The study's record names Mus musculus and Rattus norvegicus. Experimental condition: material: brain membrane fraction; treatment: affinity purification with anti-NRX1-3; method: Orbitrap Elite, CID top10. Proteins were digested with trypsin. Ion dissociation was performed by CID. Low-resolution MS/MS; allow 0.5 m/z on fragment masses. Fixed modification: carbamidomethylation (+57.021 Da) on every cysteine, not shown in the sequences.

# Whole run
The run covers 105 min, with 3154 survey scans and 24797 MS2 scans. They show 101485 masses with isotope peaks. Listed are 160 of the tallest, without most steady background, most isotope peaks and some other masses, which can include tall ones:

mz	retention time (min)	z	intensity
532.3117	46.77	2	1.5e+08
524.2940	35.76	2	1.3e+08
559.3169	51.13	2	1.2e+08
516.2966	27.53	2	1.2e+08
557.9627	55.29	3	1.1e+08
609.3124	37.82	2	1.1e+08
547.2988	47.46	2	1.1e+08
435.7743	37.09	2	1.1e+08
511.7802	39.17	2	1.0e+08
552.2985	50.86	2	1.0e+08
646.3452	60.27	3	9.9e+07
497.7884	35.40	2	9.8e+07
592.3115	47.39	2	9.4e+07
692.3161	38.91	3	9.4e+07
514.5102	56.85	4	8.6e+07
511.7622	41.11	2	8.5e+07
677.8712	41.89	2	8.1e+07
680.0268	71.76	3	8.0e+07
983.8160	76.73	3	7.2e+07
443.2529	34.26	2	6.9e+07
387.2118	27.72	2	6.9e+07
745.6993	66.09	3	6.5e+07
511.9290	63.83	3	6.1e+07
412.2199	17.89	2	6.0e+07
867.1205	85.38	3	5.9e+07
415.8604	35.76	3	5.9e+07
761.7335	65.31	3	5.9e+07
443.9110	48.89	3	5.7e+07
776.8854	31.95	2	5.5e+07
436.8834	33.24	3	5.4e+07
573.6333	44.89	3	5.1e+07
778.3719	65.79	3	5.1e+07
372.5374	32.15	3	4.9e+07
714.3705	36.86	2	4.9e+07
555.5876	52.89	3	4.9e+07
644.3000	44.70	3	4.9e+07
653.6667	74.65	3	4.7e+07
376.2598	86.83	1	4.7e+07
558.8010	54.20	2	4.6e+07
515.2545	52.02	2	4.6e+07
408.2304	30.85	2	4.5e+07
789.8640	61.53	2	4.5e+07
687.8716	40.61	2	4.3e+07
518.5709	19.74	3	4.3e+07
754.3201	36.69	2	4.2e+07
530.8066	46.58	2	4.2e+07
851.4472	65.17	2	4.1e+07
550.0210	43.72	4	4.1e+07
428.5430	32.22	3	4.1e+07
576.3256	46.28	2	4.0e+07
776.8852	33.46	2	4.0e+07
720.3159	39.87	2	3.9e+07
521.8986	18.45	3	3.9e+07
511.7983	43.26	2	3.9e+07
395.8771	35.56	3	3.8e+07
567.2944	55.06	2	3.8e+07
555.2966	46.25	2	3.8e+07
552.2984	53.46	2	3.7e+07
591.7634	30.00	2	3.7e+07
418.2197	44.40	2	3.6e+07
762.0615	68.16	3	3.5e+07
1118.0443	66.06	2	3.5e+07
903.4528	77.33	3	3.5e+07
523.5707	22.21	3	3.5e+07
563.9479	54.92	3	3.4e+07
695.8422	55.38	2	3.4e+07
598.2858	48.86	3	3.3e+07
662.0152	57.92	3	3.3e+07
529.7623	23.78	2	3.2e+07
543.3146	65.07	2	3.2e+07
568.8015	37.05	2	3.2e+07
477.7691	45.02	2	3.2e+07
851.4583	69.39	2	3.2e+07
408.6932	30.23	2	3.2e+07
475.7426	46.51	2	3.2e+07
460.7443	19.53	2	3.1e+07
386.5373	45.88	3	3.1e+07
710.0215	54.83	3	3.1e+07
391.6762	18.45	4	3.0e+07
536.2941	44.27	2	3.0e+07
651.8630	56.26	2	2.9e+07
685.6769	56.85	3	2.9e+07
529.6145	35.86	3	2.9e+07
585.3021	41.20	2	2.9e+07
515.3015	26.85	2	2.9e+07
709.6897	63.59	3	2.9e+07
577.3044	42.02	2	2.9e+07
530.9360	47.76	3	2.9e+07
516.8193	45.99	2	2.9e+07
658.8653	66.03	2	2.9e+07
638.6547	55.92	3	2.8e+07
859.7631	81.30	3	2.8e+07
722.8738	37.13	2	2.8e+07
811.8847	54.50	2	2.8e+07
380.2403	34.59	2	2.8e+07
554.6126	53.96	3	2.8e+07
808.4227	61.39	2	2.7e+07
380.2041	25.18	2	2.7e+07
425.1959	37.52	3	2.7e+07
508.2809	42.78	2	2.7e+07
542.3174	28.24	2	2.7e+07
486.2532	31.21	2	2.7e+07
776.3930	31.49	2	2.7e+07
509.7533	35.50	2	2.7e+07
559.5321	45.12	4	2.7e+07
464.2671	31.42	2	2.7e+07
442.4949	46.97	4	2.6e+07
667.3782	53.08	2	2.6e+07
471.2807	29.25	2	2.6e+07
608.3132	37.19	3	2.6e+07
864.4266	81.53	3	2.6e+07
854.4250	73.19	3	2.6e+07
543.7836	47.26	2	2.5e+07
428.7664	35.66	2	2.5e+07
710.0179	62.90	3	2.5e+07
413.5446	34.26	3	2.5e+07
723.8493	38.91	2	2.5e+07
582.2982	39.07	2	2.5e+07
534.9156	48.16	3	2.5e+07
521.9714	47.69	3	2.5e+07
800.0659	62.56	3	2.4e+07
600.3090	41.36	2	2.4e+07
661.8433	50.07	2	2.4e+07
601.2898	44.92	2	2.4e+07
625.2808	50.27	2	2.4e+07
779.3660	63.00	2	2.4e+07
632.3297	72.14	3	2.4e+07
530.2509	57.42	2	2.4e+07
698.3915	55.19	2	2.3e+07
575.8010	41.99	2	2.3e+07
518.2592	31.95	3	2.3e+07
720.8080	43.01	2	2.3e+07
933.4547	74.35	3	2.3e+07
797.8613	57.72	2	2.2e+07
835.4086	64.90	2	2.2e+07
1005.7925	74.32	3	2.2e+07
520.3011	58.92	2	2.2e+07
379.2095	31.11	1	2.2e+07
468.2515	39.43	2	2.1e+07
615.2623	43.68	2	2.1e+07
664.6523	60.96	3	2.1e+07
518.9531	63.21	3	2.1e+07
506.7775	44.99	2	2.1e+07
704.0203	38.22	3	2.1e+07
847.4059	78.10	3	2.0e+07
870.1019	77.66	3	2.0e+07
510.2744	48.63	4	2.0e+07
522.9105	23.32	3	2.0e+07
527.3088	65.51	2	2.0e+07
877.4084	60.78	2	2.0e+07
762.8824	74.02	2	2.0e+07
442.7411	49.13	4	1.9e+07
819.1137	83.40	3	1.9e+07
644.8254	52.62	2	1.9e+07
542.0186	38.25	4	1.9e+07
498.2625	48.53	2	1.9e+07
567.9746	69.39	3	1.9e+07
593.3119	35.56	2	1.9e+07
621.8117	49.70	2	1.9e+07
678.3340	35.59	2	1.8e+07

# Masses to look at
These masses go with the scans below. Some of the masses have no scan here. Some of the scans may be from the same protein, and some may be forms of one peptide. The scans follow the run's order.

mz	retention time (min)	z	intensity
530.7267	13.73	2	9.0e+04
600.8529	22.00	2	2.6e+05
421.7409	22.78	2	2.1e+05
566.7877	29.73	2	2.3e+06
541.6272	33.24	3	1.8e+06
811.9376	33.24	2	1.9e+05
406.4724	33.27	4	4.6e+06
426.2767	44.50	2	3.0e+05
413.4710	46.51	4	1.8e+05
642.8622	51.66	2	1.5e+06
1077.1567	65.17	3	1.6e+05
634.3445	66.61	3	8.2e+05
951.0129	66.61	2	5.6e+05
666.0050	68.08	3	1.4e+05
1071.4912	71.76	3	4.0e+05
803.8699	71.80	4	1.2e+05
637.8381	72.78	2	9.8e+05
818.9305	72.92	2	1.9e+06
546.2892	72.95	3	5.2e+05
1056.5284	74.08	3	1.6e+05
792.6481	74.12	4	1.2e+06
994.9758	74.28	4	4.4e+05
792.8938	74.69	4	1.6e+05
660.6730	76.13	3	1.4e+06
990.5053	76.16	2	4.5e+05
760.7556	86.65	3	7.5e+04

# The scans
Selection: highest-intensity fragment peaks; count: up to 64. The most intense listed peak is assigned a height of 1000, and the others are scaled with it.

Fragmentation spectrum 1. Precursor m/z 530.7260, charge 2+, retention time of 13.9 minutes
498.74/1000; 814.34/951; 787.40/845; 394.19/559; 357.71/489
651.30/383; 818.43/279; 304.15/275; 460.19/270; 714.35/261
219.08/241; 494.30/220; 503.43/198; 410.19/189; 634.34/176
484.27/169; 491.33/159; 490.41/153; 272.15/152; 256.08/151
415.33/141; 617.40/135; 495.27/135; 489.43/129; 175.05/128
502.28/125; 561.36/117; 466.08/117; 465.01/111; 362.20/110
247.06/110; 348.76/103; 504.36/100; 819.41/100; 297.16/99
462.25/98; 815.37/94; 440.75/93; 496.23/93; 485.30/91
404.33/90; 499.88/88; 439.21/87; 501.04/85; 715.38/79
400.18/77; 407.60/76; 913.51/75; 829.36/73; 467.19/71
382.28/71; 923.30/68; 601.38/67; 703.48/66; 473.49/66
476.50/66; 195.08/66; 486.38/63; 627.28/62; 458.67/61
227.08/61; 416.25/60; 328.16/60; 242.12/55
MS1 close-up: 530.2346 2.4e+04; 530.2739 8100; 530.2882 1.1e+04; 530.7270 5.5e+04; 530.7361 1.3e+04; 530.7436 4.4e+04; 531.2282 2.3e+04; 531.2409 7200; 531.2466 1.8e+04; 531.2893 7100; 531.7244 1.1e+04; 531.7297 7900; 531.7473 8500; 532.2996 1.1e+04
Fragment annotation: y3 at 362.20, y4 at 491.33, y5 at 651.30, y6 at 814.34, y6 2+ at 407.60, y7 at 913.51, b2 at 247.06, b3 at 410.19, y5-NH3 at 634.34, a2 at 219.08, a3 at 382.28, y6 isotope at 815.37
Proposed sequence: M(+15.99)VYCESQK (near certain)
From: Leucine-rich repeat transmembrane neuronal protein 3 (Lrrtm3, Q8BZ81)

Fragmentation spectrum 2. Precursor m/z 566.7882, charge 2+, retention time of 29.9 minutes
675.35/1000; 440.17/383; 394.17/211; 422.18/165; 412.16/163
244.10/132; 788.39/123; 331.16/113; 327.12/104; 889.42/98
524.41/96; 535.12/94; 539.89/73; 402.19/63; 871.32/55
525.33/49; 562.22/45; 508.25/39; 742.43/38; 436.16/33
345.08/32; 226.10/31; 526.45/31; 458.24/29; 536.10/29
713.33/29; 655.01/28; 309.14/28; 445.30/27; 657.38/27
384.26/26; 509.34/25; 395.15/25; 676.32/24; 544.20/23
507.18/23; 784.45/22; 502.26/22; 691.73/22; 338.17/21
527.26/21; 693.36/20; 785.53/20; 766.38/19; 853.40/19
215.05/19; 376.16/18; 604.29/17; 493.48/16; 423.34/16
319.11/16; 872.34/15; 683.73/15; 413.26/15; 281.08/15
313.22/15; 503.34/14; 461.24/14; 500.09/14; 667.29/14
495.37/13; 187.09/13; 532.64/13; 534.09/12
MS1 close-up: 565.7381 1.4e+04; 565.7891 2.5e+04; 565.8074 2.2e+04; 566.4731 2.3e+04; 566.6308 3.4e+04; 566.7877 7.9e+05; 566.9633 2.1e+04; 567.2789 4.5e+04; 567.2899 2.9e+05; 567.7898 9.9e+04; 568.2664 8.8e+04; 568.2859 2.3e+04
Fragment annotation: y3 at 331.16, y4 at 402.19, y5 at 562.22, y6 at 675.35, y6 2+ at 338.17, y7 at 788.39, y8 at 889.42, y9 2+ at 502.26, b3 at 345.08, b4 at 458.24, y4-H2O at 384.26, y5-H2O at 544.20, y6-H2O at 657.38, b3-H2O at 327.12, b4-H2O at 440.17, b6-H2O at 713.33, b7-H2O at 784.45, b8-H2O at 871.32, b2 or y2 at 244.10, y6 isotope at 676.32
Proposed sequence: ENTIICASPK (toss-up) / ENTILCASPK (toss-up)
These differ only by I and L, which have the same mass.
From: Leucine-rich repeat transmembrane neuronal protein 3 (Lrrtm3, Q8BZ81)

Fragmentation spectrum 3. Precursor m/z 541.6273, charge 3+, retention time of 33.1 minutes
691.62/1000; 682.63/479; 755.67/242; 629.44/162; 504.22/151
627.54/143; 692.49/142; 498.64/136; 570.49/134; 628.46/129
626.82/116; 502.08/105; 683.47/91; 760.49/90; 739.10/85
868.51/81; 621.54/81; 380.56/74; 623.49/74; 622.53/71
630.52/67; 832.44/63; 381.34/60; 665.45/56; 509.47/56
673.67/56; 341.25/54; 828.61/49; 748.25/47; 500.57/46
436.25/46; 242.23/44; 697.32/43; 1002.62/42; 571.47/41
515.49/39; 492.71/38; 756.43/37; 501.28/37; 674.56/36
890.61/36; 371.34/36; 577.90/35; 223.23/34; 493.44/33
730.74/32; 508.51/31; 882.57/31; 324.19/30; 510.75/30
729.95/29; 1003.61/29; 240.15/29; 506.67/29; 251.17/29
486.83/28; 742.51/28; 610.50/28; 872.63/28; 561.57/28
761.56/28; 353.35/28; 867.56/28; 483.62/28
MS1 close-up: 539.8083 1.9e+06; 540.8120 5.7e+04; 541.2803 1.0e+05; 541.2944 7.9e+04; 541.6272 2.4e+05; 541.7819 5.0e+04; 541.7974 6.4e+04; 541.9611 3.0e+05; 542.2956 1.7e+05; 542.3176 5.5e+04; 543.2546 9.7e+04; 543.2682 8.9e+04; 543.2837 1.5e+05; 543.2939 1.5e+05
Fragment annotation: y4 at 509.47, y5 at 623.49, y6 at 760.49, y8 at 1002.62, y8 2+ at 502.08, y9 2+ at 570.49, y10 2+ at 626.82, y11 2+ at 691.62, y12 2+ at 755.67, y12 3+ at 504.22, b2 at 242.23, b3 at 371.34, b5 at 621.54, b12 2+ at 739.10, y6-H2O at 742.51, y11-H2O 2+ at 682.63, b3-H2O at 353.35, y6 isotope at 761.56, y8 isotope at 1003.61
Proposed sequence: LKELHLEHNQFSK (near certain)
From: Leucine-rich repeat transmembrane neuronal protein 3 (Lrrtm3, Q8BZ81) (or a close relative)

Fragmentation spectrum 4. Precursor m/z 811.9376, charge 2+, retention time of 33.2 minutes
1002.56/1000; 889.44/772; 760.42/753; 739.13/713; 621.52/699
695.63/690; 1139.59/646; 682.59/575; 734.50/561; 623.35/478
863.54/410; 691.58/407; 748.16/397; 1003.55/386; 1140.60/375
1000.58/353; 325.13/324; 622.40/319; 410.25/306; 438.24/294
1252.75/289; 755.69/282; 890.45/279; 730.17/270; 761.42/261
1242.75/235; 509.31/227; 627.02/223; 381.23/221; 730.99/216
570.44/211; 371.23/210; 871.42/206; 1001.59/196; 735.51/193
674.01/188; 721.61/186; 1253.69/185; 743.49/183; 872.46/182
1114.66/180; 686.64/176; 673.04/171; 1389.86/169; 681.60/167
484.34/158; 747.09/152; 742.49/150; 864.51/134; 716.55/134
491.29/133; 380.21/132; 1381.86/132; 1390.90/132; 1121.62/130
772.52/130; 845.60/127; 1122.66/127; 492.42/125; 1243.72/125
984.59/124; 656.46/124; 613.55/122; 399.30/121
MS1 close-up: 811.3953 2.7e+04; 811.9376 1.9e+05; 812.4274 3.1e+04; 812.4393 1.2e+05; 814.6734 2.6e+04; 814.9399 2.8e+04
Same neutral mass as scan 3, at another charge and at about the same time. Shared peaks include scan 3's y4, y5, y6, y8, y9 2+, y10 2+, y11 2+ and y12 2+.
Fragment annotation: y3 at 381.23, y4 at 509.31, y5 at 623.35, y6 at 760.42, y7 at 889.44, y8 at 1002.56, y9 at 1139.59, y9 2+ at 570.44, y10 at 1252.75, y10 2+ at 627.02, y11 at 1381.86, y11 2+ at 691.58, y12 2+ at 755.69, b3 at 371.23, b4 at 484.34, b5 at 621.52, b6 at 734.50, b7 at 863.54, b8 at 1000.58, b9 at 1114.66, b10 at 1242.75, b11 at 1389.86, b11 2+ at 695.63, b12 2+ at 739.13, y4-H2O at 491.29, y7-H2O at 871.42, y9-H2O at 1121.62, b6-H2O at 716.55, b7-H2O at 845.60, b5 isotope at 622.40, b6 isotope at 735.51, y6 isotope at 761.42, b7 isotope at 864.51, y7 isotope at 890.45, b8 isotope at 1001.59, y8 isotope at 1003.55, y9 isotope at 1140.60, b10 isotope at 1243.72, y10 isotope at 1253.69, b11 isotope at 1390.90
Proposed sequence: LKELHLEHNQFSK (near certain)
From: Leucine-rich repeat transmembrane neuronal protein 3 (Lrrtm3, Q8BZ81) (or a close relative)

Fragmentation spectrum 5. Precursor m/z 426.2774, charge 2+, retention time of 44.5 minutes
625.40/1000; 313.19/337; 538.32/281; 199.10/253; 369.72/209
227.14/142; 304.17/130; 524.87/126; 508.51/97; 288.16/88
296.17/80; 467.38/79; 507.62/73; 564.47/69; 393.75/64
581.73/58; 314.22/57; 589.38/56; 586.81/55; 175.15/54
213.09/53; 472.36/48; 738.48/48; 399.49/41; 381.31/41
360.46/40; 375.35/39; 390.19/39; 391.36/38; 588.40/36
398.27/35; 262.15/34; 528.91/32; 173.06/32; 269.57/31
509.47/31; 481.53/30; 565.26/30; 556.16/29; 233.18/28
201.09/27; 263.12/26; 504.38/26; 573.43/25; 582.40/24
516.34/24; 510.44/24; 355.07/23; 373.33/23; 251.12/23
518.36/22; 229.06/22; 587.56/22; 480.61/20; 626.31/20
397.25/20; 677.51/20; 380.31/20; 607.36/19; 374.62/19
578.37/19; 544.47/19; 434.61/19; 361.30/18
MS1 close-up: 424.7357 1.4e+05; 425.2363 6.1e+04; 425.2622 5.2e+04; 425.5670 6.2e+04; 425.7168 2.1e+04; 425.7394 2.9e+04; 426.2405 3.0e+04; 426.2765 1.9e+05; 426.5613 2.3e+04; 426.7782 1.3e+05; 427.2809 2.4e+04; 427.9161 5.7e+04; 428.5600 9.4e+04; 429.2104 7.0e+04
Fragment annotation: y1 at 175.15, y2 at 288.16, y4 at 538.32, y5 at 625.40, y5 2+ at 313.19, y6 at 738.48, y6 2+ at 369.72, b2 at 227.14, b5 at 564.47, b6 at 677.51, y5-H2O at 607.36, y5-H2O 2+ at 304.17, b3-H2O at 296.17, a2 at 199.10, y5 isotope at 626.31
Proposed sequence: LLSLHLR (very likely)
From: Leucine-rich repeat transmembrane neuronal protein 3 (Lrrtm3, Q8BZ81)

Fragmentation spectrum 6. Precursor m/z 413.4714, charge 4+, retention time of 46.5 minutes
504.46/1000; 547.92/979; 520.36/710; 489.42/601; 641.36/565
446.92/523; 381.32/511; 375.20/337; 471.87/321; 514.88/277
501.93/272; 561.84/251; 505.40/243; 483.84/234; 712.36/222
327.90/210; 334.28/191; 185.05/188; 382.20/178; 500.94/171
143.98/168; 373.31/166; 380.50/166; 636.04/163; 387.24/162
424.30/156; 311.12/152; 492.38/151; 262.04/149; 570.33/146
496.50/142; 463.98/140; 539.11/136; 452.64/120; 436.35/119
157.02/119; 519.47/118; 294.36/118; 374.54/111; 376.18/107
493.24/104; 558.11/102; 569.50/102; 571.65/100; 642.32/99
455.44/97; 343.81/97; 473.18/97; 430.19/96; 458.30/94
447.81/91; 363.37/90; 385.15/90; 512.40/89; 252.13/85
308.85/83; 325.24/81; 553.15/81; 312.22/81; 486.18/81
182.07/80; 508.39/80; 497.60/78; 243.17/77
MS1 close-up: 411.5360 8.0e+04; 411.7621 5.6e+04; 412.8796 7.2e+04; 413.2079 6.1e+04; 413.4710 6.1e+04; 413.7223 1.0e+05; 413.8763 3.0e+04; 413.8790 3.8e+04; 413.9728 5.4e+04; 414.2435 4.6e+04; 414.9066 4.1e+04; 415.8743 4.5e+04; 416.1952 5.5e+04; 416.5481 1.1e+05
Against scan 4, the neutral mass is about 28.00 Da heavier. Recurring here: scan 4's y3 and y9 2+. Shifted by that mass: scan 4's b4 to 512.40.
Fragment annotation: y3 at 381.32, y8 2+ at 501.93, y9 2+ at 570.33, b4 at 512.40, b5 2+ at 325.24, b8 2+ at 514.88, b10 2+ at 636.04, y3-H2O 2+ at 182.07, b2-H2O at 252.13, y3 isotope at 382.20
Proposed sequence: (+27.99)-LKELHLEHNQFSK (toss-up) / LK(+27.99)ELHLEHNQFSK (long shot)
The peaks do not settle the modification site.
From: Leucine-rich repeat transmembrane neuronal protein 3 (Lrrtm3, Q8BZ81) (or a close relative)

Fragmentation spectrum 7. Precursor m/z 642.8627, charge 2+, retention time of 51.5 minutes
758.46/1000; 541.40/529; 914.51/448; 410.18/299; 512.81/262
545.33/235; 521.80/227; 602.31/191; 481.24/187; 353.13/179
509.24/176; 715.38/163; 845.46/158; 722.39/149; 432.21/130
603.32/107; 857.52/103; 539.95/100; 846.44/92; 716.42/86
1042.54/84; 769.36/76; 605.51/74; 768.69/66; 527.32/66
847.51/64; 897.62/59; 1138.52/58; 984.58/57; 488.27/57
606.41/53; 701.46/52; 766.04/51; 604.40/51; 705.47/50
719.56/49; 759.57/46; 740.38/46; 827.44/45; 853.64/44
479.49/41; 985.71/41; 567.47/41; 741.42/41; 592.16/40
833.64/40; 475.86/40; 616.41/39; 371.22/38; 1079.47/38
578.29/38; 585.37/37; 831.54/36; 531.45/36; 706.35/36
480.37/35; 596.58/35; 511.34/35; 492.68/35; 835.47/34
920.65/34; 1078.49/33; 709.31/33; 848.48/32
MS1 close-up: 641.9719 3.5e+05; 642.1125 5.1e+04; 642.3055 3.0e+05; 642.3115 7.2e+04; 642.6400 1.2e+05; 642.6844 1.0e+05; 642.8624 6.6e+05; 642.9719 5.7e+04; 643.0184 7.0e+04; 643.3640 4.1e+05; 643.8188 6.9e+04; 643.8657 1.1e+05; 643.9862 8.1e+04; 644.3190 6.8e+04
Fragment annotation: y4 at 432.21, y5 at 545.33, y7 at 758.46, y8 at 857.52, y9 at 914.51, y10 at 1042.54, y10 2+ at 521.80, y11 2+ at 578.29, b3 at 371.22, b11 at 1138.52, y10-H2O 2+ at 512.81, b3-H2O at 353.13, b4-H2O at 410.18, b5-H2O at 509.24, b7-H2O at 722.39, b8-H2O at 835.47, y7 isotope at 759.57
Proposed sequence: ELQGVNVIDAVK (near certain)
From: Leucine-rich repeat transmembrane neuronal protein 3 (Lrrtm3, Q8BZ81)

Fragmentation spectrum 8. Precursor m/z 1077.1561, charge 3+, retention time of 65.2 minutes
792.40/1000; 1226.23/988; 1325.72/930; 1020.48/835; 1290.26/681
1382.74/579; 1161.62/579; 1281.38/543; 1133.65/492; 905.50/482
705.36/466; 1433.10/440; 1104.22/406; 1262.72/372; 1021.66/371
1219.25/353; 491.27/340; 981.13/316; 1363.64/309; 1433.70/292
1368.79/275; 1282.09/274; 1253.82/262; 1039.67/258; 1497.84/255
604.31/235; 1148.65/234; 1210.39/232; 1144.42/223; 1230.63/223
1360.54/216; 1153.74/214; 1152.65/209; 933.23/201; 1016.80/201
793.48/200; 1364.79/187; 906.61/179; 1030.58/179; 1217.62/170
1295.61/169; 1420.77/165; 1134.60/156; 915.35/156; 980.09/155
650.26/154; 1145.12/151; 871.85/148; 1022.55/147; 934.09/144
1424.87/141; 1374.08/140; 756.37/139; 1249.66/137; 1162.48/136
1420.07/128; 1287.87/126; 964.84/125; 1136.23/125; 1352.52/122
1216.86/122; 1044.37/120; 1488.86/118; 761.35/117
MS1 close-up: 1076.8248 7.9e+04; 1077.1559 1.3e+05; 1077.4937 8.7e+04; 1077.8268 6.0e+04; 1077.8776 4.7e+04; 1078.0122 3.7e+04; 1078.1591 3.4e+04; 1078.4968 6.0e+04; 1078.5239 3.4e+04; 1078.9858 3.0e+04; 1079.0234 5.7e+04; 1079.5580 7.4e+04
Fragment annotation: y5 at 491.27, y6 at 604.31, y7 at 705.36, y8 at 792.40, y9 at 905.50, y10 at 1020.48, y11 at 1133.65, y13 at 1363.64, y16 2+ at 871.85, y17 2+ at 915.35, y18 2+ at 980.09, y20 2+ at 1104.22, y21 2+ at 1161.62, y22 2+ at 1226.23, y23 2+ at 1290.26, y24 2+ at 1325.72, y25 2+ at 1382.74, y26 2+ at 1433.10, y27 2+ at 1497.84, b6 at 650.26, b16 2+ at 933.23, b21 2+ at 1219.25, b25 2+ at 1420.07, y21-H2O 2+ at 1152.65, b24-H2O 2+ at 1360.54, y12 or b22 2+ at 1262.72, y8 isotope at 793.48, y9 isotope at 906.61, y10 isotope at 1021.66, y11 isotope at 1134.60, y13 isotope at 1364.79
Proposed sequence: SFETNAQEDTM(+15.99)ESHLETELDLSTITSAGR at M+1 (near certain)
From: Leucine-rich repeat transmembrane neuronal protein 3 (Lrrtm3, Q8BZ81)

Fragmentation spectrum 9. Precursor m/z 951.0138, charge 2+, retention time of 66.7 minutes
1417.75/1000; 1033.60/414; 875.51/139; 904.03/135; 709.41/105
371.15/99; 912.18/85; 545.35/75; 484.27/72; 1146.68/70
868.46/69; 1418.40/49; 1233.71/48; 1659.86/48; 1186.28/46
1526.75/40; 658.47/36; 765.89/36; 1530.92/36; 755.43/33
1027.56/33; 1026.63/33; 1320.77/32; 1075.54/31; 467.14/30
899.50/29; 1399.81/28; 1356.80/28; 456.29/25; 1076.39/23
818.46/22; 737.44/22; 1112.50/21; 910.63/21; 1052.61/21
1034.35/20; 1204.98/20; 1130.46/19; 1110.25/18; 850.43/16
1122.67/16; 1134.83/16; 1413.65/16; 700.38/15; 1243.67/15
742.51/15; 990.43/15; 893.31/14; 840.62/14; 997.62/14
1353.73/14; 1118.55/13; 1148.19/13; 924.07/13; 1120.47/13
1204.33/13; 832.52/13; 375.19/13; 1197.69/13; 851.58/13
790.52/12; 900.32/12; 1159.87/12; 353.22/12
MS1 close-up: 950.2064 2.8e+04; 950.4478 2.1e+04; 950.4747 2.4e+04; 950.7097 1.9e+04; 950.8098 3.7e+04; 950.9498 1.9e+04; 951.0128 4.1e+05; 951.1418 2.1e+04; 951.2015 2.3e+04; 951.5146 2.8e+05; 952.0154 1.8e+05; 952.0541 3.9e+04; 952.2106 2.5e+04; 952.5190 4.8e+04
Fragment annotation: y5 at 545.35, y6 at 658.47, y7 at 818.46, y8 at 875.51, y10 at 1033.60, y11 at 1146.68, y12 at 1233.71, y13 at 1320.77, y14 at 1417.75, y14 2+ at 709.41, y15 at 1530.92, y15 2+ at 765.89, y16 at 1659.86, b3 at 371.15, b4 at 484.27, b7 at 755.43, b8 at 868.46, b10 at 1026.63, b12 at 1243.67, b13 at 1356.80, b15 at 1526.75, y14-H2O at 1399.81, b3-H2O at 353.22, b4-NH3 at 467.14, b7-H2O at 737.44, a4 at 456.29
Proposed sequence: LQEIPSSISAGCLGLSLR (near certain)
From: Leucine-rich repeat transmembrane neuronal protein 3 (Lrrtm3, Q8BZ81)

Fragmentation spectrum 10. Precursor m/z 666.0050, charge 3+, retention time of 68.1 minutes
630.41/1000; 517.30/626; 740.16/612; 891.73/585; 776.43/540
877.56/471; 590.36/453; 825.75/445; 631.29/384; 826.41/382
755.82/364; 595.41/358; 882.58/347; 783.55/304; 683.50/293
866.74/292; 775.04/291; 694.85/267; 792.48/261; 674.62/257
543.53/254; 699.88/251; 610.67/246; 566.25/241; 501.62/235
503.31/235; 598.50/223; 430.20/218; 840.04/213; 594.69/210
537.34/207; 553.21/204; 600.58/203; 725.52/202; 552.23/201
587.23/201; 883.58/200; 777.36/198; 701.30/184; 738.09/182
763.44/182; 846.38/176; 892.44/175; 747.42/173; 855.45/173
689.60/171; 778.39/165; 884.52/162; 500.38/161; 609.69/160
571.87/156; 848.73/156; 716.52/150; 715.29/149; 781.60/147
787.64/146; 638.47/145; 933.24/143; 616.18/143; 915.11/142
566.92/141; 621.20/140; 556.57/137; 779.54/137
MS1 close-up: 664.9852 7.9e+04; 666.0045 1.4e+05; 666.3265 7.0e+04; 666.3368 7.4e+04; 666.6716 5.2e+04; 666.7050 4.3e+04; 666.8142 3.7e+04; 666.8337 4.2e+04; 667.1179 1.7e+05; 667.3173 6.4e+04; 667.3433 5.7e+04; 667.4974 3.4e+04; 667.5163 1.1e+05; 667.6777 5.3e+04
Fragment annotation: y4 at 503.31, y5 at 590.36, y6 at 776.43, y7 at 877.56, y11 2+ at 699.88, y13 2+ at 792.48, b6 at 598.50, b8 at 846.38, b13 2+ at 747.42, y6 isotope at 777.36
Proposed sequence: ISVIGQTM(+15.99)SWTWSSLQR (near certain)
From: Leucine-rich repeat transmembrane neuronal protein 3 (Lrrtm3, Q8BZ81)

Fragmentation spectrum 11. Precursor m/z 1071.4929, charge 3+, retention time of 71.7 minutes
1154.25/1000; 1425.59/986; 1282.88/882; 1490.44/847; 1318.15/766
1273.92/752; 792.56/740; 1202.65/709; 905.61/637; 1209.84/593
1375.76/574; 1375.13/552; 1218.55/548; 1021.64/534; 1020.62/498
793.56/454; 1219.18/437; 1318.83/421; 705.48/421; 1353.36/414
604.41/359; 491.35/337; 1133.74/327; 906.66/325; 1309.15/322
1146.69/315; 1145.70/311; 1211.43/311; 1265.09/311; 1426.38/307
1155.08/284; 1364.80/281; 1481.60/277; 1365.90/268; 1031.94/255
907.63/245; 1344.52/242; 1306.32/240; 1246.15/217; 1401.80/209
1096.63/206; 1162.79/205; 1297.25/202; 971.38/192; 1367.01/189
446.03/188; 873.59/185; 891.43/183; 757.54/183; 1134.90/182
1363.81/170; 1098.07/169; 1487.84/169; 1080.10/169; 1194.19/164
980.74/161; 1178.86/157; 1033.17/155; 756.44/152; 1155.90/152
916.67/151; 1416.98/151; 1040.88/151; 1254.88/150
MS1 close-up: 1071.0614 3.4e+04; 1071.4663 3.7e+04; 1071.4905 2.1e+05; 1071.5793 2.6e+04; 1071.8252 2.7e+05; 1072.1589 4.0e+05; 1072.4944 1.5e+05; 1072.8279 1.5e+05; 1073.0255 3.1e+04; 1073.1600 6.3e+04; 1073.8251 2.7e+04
Fragment annotation: y5 at 491.35, y6 at 604.41, y7 at 705.48, y8 at 792.56, y9 at 905.61, y10 at 1020.62, y11 at 1133.74, y13 at 1363.81, y22 2+ at 1218.55, y25 2+ at 1375.13, y26 2+ at 1425.59, b18 2+ at 1040.88, b21 2+ at 1211.43, b22 2+ at 1254.88, b16-H2O 2+ at 916.67, y8 isotope at 793.56, y9 isotope at 906.66, y11 isotope at 1134.90
Proposed sequence: SFETNAQEDTMESHLETELDLSTITSAGR (very likely)
From: Leucine-rich repeat transmembrane neuronal protein 3 (Lrrtm3, Q8BZ81)

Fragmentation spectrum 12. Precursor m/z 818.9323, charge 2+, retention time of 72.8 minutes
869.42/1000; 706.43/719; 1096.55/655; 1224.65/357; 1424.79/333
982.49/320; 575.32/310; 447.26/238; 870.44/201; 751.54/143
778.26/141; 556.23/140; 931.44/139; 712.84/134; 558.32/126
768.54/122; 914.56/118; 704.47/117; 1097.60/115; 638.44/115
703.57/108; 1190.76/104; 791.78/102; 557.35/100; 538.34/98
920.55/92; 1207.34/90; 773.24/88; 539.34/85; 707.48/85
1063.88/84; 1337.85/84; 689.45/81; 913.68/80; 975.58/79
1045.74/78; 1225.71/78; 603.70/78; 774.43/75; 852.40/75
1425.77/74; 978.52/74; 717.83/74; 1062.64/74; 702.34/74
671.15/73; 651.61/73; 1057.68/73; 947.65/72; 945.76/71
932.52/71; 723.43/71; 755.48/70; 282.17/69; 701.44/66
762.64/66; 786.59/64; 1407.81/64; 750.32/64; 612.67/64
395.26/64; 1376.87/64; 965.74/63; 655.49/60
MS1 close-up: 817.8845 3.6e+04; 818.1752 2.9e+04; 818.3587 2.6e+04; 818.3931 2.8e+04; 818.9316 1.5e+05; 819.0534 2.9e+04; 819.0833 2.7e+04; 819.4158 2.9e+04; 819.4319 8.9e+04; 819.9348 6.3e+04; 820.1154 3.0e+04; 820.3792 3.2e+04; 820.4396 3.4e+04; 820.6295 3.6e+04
Fragment annotation: y3 at 447.26, y4 at 575.32, y5 at 706.43, y6 at 869.42, y7 at 982.49, y8 at 1096.55, y9 at 1224.65, y10 at 1337.85, y11 at 1424.79, y11 2+ at 712.84, y12 2+ at 762.64, b6 at 655.49, b7 at 768.54, b8 at 931.44, b9 at 1062.64, b10 at 1190.76, b11 at 1376.87, y4-NH3 at 558.32, y6-NH3 at 852.40, y11-NH3 at 1407.81, b3-H2O at 282.17, b4-H2O at 395.26, b6-NH3 at 638.44, b7-NH3 at 751.54, b8-NH3 at 914.56, y5 isotope at 707.48, y6 isotope at 870.44, b8 isotope at 932.52, y8 isotope at 1097.60, y9 isotope at 1225.71, y11 isotope at 1425.77
Proposed sequence: LVSLQNLYMQWNK (near certain)
From: Leucine-rich repeat transmembrane neuronal protein 3 (Lrrtm3, Q8BZ81)

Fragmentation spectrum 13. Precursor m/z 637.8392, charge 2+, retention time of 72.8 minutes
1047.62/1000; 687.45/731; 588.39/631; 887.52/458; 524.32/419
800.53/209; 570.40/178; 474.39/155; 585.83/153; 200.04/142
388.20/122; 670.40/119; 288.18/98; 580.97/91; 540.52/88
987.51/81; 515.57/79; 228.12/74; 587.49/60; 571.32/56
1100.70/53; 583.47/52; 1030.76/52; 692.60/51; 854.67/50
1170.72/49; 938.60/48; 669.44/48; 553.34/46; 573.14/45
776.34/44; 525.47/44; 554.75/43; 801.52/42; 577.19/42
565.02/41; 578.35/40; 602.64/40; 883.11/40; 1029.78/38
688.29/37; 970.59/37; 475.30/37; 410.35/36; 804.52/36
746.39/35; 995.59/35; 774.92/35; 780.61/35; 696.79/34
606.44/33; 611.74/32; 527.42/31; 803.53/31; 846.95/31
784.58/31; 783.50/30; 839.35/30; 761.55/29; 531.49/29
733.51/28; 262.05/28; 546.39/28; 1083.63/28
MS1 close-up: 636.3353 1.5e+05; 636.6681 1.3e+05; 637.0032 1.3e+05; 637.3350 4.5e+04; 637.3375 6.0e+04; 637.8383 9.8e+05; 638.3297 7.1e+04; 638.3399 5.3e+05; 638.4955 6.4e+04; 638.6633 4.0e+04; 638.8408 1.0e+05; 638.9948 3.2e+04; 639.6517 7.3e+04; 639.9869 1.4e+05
Fragment annotation: y2 at 288.18, y3 at 474.39, y4 at 588.39, y5 at 687.45, y6 at 800.53, y7 at 887.52, y8 at 1047.62, y8 2+ at 524.32, y9 2+ at 580.97, b2 at 228.12, b3 at 388.20, b4 at 475.30, b8 at 987.51, b9 at 1100.70, b8-NH3 at 970.59, b9-NH3 at 1083.63, y4-H2O or b5-H2O at 570.40, b6-NH3 or y5-NH3 at 670.40, y5 isotope at 688.29
Proposed sequence: NICSLVNWLR (near certain)
From: Leucine-rich repeat transmembrane neuronal protein 3 (Lrrtm3, Q8BZ81)

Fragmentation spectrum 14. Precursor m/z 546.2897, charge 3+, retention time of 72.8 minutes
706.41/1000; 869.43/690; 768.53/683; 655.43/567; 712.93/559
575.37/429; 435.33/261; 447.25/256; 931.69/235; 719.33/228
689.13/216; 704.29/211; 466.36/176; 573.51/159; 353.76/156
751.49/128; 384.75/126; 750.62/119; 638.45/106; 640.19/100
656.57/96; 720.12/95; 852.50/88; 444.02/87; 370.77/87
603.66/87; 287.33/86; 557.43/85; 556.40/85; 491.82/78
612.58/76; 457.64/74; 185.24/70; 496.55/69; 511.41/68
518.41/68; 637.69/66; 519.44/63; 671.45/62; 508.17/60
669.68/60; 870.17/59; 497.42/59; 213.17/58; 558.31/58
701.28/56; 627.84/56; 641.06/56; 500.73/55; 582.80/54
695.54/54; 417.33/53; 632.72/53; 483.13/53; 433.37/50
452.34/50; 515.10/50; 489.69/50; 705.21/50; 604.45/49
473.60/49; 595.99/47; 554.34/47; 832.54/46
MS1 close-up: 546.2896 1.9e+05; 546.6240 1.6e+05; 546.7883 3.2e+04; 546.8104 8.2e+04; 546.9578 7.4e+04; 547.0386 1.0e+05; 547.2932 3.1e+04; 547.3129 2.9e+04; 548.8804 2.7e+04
Same neutral mass as scan 12, in a different charge state and at about the same time. Recurring here: scan 12's b6, b7, b8, y3, y4, y5, y6 and y11 2+.
Fragment annotation: y3 at 447.25, y4 at 575.37, y5 at 706.41, y5 2+ at 353.76, y6 at 869.43, y6 2+ at 435.33, y7 2+ at 491.82, y11 2+ at 712.93, b2 at 213.17, b6 at 655.43, b7 at 768.53, b7 2+ at 384.75, b8 at 931.69, b8 2+ at 466.36, b10 2+ at 595.99, b11 2+ at 689.13, y4-H2O at 557.43, b6-NH3 at 638.45, b7-NH3 at 751.49, a2 at 185.24, b6 isotope at 656.57
Proposed sequence: LVSLQNLYMQWNK (near certain)
From: Leucine-rich repeat transmembrane neuronal protein 3 (Lrrtm3, Q8BZ81)

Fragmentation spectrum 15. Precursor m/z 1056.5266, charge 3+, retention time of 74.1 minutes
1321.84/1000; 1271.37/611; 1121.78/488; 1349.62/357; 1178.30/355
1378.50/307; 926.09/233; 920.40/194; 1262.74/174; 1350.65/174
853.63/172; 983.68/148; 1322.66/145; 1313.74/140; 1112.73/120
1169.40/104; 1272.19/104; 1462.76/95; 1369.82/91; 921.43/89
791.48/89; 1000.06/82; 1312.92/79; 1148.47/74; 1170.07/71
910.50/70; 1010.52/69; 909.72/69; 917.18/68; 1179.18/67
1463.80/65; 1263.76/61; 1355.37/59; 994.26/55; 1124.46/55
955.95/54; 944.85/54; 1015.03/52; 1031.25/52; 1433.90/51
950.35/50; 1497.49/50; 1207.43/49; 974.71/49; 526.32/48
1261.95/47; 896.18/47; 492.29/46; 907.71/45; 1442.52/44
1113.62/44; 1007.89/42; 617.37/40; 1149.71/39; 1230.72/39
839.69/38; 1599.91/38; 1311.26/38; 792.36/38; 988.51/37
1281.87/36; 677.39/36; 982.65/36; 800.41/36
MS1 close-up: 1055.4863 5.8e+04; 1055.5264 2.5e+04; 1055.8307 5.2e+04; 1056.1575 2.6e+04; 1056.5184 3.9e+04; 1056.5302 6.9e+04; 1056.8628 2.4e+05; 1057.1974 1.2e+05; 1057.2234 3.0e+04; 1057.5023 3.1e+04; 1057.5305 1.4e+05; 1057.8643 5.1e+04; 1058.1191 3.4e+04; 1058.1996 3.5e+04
Fragment annotation: y6 at 677.39, y7 at 791.48, y8 at 920.40, y10 at 1148.47, y11 at 1262.74, y12 at 1349.62, y13 at 1462.76, y14 at 1599.91, y14 2+ at 800.41, y16 2+ at 926.09, y17 2+ at 983.68, y19 2+ at 1121.78, y20 2+ at 1178.30, y21 2+ at 1271.37, y22 2+ at 1321.84, y23 2+ at 1378.50, y25 3+ at 1000.06, b5 at 526.32, b14 2+ at 853.63, b17 2+ at 1010.52, b19 2+ at 1124.46, b22 2+ at 1281.87, b23 2+ at 1355.37, b26 2+ at 1497.49, y19-H2O 2+ at 1112.73, y20-H2O 2+ or y20-NH3 2+ at 1169.40, y7 isotope at 792.36, y8 isotope at 921.43, y11 isotope at 1263.76, y12 isotope at 1350.65, y13 isotope at 1463.80
Proposed sequence: GLNQLTWLYLDHNHISNIDENAFNGIR (near certain)
From: Leucine-rich repeat transmembrane neuronal protein 3 (Lrrtm3, Q8BZ81)

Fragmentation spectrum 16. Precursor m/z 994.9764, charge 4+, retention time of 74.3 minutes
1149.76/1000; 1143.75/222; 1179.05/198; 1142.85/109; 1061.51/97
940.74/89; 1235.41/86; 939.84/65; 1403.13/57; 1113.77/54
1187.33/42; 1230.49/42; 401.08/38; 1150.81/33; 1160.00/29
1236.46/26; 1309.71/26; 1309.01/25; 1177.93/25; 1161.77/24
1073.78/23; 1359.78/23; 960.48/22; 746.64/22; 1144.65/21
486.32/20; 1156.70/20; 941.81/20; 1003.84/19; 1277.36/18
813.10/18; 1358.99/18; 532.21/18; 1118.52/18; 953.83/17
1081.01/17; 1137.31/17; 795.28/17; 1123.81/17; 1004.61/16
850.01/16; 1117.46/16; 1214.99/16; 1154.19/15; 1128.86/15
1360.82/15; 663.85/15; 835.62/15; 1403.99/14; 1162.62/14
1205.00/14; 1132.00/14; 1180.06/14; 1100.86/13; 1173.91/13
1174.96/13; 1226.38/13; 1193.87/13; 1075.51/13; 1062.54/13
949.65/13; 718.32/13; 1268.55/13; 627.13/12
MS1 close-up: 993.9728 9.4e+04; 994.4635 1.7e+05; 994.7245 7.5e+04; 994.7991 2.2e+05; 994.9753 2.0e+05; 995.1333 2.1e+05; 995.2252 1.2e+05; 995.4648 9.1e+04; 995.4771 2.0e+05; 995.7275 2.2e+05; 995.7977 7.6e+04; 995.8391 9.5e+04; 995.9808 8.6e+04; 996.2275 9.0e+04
Fragment annotation: y10 at 1156.70, y18 2+ at 1061.51, y19 2+ at 1142.85, y20 2+ at 1177.93, b8 at 960.48, b3-H2O at 401.08
Proposed sequence: ECEIPLSMNVSTFLAYDQPTISYCGVHHELLSHK at M+1 (likely) / ECEIPLSMNVSTFLAYDQ(+0.98)PTISYCGVHHELLSHK (long shot)
The extra dalton could be deamidation or an isotope peak.
From: Leucine-rich repeat transmembrane neuronal protein 3 (Lrrtm3, Q8BZ81), if the peptide is right

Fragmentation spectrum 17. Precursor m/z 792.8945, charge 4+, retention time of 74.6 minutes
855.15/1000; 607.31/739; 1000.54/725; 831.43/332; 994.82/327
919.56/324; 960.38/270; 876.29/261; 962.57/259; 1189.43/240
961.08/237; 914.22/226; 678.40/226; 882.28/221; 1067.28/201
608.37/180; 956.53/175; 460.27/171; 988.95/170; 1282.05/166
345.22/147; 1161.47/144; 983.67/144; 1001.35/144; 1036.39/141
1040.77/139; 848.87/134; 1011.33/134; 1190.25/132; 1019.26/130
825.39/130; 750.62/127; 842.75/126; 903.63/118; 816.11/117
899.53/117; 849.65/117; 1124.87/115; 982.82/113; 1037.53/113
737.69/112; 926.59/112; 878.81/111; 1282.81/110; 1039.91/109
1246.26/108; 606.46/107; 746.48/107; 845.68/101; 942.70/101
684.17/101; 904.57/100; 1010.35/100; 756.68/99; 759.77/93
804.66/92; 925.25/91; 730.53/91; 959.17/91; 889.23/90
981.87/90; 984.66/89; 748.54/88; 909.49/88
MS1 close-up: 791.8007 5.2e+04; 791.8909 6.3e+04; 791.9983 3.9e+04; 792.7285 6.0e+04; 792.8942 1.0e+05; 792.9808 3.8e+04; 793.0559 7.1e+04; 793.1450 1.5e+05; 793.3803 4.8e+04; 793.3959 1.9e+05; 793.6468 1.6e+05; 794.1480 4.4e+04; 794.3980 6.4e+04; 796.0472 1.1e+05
Fragment annotation: y3 at 345.22, y4 at 460.27, y5 at 607.31, y6 at 678.40, y9 at 1036.39, y18 2+ at 1040.77, y23 3+ at 919.56, y25 3+ at 1000.54, b18 2+ at 1067.28, b19 2+ at 1124.87, b21 2+ at 1246.26, b21 3+ at 831.43, b22 3+ at 855.15, b8-NH3 at 909.49, y16 2+ or b8 at 926.59, y5 isotope at 608.37, y9 isotope at 1037.53
Proposed sequence: GLNQLTWLYLDHNHISNIDENAFN(+0.98)GIR (near certain)
From: Leucine-rich repeat transmembrane neuronal protein 3 (Lrrtm3, Q8BZ81)

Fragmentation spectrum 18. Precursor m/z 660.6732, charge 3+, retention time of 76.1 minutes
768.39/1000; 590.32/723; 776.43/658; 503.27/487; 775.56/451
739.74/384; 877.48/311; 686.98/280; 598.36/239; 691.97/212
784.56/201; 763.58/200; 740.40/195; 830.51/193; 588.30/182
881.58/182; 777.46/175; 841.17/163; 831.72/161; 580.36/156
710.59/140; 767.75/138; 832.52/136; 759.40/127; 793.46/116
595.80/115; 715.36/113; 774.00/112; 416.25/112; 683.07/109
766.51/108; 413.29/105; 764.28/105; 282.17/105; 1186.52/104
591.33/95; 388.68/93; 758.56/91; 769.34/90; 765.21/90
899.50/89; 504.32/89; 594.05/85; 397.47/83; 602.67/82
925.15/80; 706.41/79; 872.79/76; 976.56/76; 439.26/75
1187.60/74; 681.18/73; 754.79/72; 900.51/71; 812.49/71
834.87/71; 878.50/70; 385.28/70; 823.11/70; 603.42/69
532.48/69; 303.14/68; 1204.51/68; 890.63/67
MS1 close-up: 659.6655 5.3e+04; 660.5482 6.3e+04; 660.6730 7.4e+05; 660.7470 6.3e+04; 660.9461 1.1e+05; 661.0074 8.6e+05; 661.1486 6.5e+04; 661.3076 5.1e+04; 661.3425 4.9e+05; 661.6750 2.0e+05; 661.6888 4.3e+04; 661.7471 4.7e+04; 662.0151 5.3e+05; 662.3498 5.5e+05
Against scan 10, the neutral mass is about 16.00 Da lighter. Shared peaks include scan 10's b6, y4, y5, y6 and y7. Shifted by that mass, divided by the ion's charge: that scan's b13 2+ to 739.74, y11 2+ to 691.97, y13 2+ to 784.56.
Fragment annotation: y2 at 303.14, y3 at 416.25, y4 at 503.27, y5 at 590.32, y6 at 776.43, y6 2+ at 388.68, y7 at 877.48, y7 2+ at 439.26, y8 2+ at 532.48, y11 2+ at 691.97, y13 2+ at 784.56, y14 2+ at 841.17, y15 2+ at 890.63, b4 at 413.29, b6 at 598.36, b11 at 1204.51, b13 2+ at 739.74, y6-NH3 at 759.40, y13-H2O 2+ at 775.56, y15-H2O 2+ at 881.58, y16-H2O 2+ at 925.15, b3-H2O at 282.17, b6-H2O at 580.36, b8-H2O at 812.49, b9-H2O at 899.50, b11-H2O 2+ at 594.05, b12-H2O 2+ at 686.98, b14-H2O 2+ at 774.00, a4 at 385.28, b8 or b15-H2O 2+ at 830.51, y4 isotope at 504.32, y5 isotope at 591.33, y6 isotope at 777.46, y7 isotope at 878.50
Proposed sequence: ISVIGQTMSWTWSSLQR (near certain)
From: Leucine-rich repeat transmembrane neuronal protein 3 (Lrrtm3, Q8BZ81)

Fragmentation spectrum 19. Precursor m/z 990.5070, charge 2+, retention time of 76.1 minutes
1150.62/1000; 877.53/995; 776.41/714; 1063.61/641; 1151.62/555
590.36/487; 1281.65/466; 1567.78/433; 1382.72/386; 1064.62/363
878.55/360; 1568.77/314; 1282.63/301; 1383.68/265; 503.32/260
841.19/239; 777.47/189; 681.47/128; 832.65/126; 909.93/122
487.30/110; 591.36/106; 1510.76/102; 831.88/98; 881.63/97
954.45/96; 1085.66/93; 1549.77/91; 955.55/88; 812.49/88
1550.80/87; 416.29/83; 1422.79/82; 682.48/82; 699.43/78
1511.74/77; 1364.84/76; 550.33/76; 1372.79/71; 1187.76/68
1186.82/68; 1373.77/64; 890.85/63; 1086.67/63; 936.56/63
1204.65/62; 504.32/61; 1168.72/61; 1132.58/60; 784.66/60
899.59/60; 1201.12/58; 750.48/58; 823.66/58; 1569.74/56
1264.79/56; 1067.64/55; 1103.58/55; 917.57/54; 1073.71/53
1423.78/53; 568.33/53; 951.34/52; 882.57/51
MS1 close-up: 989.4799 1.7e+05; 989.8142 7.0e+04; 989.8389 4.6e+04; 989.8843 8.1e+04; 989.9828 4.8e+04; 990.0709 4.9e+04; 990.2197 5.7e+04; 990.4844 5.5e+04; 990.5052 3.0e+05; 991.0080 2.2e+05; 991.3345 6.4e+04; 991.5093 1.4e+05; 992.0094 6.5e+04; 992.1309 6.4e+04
Same neutral mass as scan 18, at another charge and at about the same time. Shared peaks include that scan's b11, y3, y4, y5, y6, y7, y13 2+ and y14 2+.
Fragment annotation: y3 at 416.29, y4 at 503.32, y5 at 590.36, y6 at 776.41, y7 at 877.53, y8 at 1063.61, y9 at 1150.62, y10 at 1281.65, y11 at 1382.72, y12 at 1510.76, y13 at 1567.78, y13 2+ at 784.66, y14 2+ at 841.19, b7 at 699.43, b9 at 917.57, b10 at 1103.58, b11 at 1204.65, y9-H2O at 1132.58, y11-H2O at 1364.84, y13-H2O at 1549.77, y15-H2O 2+ at 881.63, b7-H2O at 681.47, b8-H2O at 812.49, b9-H2O at 899.59, b10-H2O at 1085.66, b11-NH3 at 1187.76, b12-H2O at 1372.79, y4 isotope at 504.32, y5 isotope at 591.36, y6 isotope at 777.47, y7 isotope at 878.55, y8 isotope at 1064.62, y9 isotope at 1151.62, y10 isotope at 1282.63, y11 isotope at 1383.68, y12 isotope at 1511.74, y13 isotope at 1568.77
Proposed sequence: ISVIGQTMSWTWSSLQR (near certain)
From: Leucine-rich repeat transmembrane neuronal protein 3 (Lrrtm3, Q8BZ81)

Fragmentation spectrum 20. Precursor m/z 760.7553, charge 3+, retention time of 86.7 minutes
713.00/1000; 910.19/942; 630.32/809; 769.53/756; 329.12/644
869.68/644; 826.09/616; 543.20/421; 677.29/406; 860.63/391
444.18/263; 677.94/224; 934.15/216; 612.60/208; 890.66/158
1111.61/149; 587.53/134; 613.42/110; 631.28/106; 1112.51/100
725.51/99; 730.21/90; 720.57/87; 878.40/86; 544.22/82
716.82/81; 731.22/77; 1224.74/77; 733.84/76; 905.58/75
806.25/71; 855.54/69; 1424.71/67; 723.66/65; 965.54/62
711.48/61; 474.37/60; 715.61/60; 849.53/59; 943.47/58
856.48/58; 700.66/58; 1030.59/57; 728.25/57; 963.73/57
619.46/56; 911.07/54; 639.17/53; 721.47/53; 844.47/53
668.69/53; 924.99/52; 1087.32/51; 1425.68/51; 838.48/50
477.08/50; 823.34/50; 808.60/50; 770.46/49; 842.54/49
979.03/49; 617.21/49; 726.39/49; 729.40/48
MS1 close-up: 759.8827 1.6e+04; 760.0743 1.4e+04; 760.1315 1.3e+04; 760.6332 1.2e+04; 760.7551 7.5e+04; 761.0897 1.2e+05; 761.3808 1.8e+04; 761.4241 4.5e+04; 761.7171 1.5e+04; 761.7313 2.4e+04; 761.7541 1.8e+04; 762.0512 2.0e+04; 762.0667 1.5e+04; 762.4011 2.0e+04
Fragment annotation: y3 at 329.12, y4 at 444.18, y5 at 543.20, y6 at 630.32, y18 2+ at 979.03, b6 at 619.46, b7 at 720.57, b10 at 1111.61, b11 at 1224.74, b11 2+ at 612.60, b12 2+ at 677.29, b13 at 1424.71, b13 2+ at 713.00, b14 2+ at 769.53, b15 2+ at 826.09, b16 2+ at 869.68, y8-H2O at 838.48, b16-H2O 2+ at 860.63, b17-H2O 2+ at 910.19, y5 isotope at 544.22, y6 isotope at 631.28, b7 isotope at 721.47, b10 isotope at 1112.51, b13 isotope at 1425.68
Proposed sequence: LPLPVVTDEFIEALLSVDPGR (near certain)
From: Rapamycin-insensitive companion of mTOR (Rictor, Q6QI06)

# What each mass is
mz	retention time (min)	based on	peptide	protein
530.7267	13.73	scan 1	M(+15.99)VYCESQK	Lrrtm3
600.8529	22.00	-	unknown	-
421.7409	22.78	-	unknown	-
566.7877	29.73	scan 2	ENTIICASPK (I or L uncertain)	Lrrtm3
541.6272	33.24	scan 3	LKELHLEHNQFSK	Lrrtm3 (or a close relative)
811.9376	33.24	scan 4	LKELHLEHNQFSK	Lrrtm3 (or a close relative)
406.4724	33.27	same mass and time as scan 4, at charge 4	LKELHLEHNQFSK	Lrrtm3 (or a close relative)
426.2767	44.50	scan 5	LLSLHLR	Lrrtm3
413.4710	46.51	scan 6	(+27.99)-LKELHLEHNQFSK (site uncertain)	Lrrtm3 (or a close relative)
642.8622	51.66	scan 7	ELQGVNVIDAVK	Lrrtm3
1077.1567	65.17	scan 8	SFETNAQEDTM(+15.99)ESHLETELDLSTITSAGR at M+1	Lrrtm3
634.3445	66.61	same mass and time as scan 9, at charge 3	LQEIPSSISAGCLGLSLR	Lrrtm3
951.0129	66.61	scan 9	LQEIPSSISAGCLGLSLR	Lrrtm3
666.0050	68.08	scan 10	ISVIGQTM(+15.99)SWTWSSLQR	Lrrtm3
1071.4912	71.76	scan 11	SFETNAQEDTMESHLETELDLSTITSAGR	Lrrtm3
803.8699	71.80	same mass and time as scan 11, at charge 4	SFETNAQEDTMESHLETELDLSTITSAGR	Lrrtm3
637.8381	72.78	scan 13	NICSLVNWLR	Lrrtm3
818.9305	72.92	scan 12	LVSLQNLYMQWNK	Lrrtm3
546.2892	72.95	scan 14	LVSLQNLYMQWNK	Lrrtm3
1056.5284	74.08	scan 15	GLNQLTWLYLDHNHISNIDENAFNGIR	Lrrtm3
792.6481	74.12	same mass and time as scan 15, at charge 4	GLNQLTWLYLDHNHISNIDENAFNGIR	Lrrtm3
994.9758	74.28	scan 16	ECEIPLSMNVSTFLAYDQPTISYCGVHHELLSHK at M+1 (uncertain)	Lrrtm3, if the peptide is right
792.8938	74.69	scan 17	GLNQLTWLYLDHNHISNIDENAFN(+0.98)GIR	Lrrtm3
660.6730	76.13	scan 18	ISVIGQTMSWTWSSLQR	Lrrtm3
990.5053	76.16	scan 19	ISVIGQTMSWTWSSLQR	Lrrtm3
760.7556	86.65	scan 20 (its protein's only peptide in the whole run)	LPLPVVTDEFIEALLSVDPGR	Rictor (rests on one peptide)

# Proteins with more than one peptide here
- Scans 1, 2, 3, 4, 5, 6, 7, 8, 9, 10, 11, 12, 13, 14, 15, 17, 18 and 19: 11 peptides of Leucine-rich repeat transmembrane neuronal protein 3 (Lrrtm3, Q8BZ81). These scans cover residues 44-69, 83-109, 159-165, 207-219, 228-257, 319-328, 335-356 and 545-573 of its 582 residues. 1 of the peptides could also come from a close relative. Scan 16 may belong here too.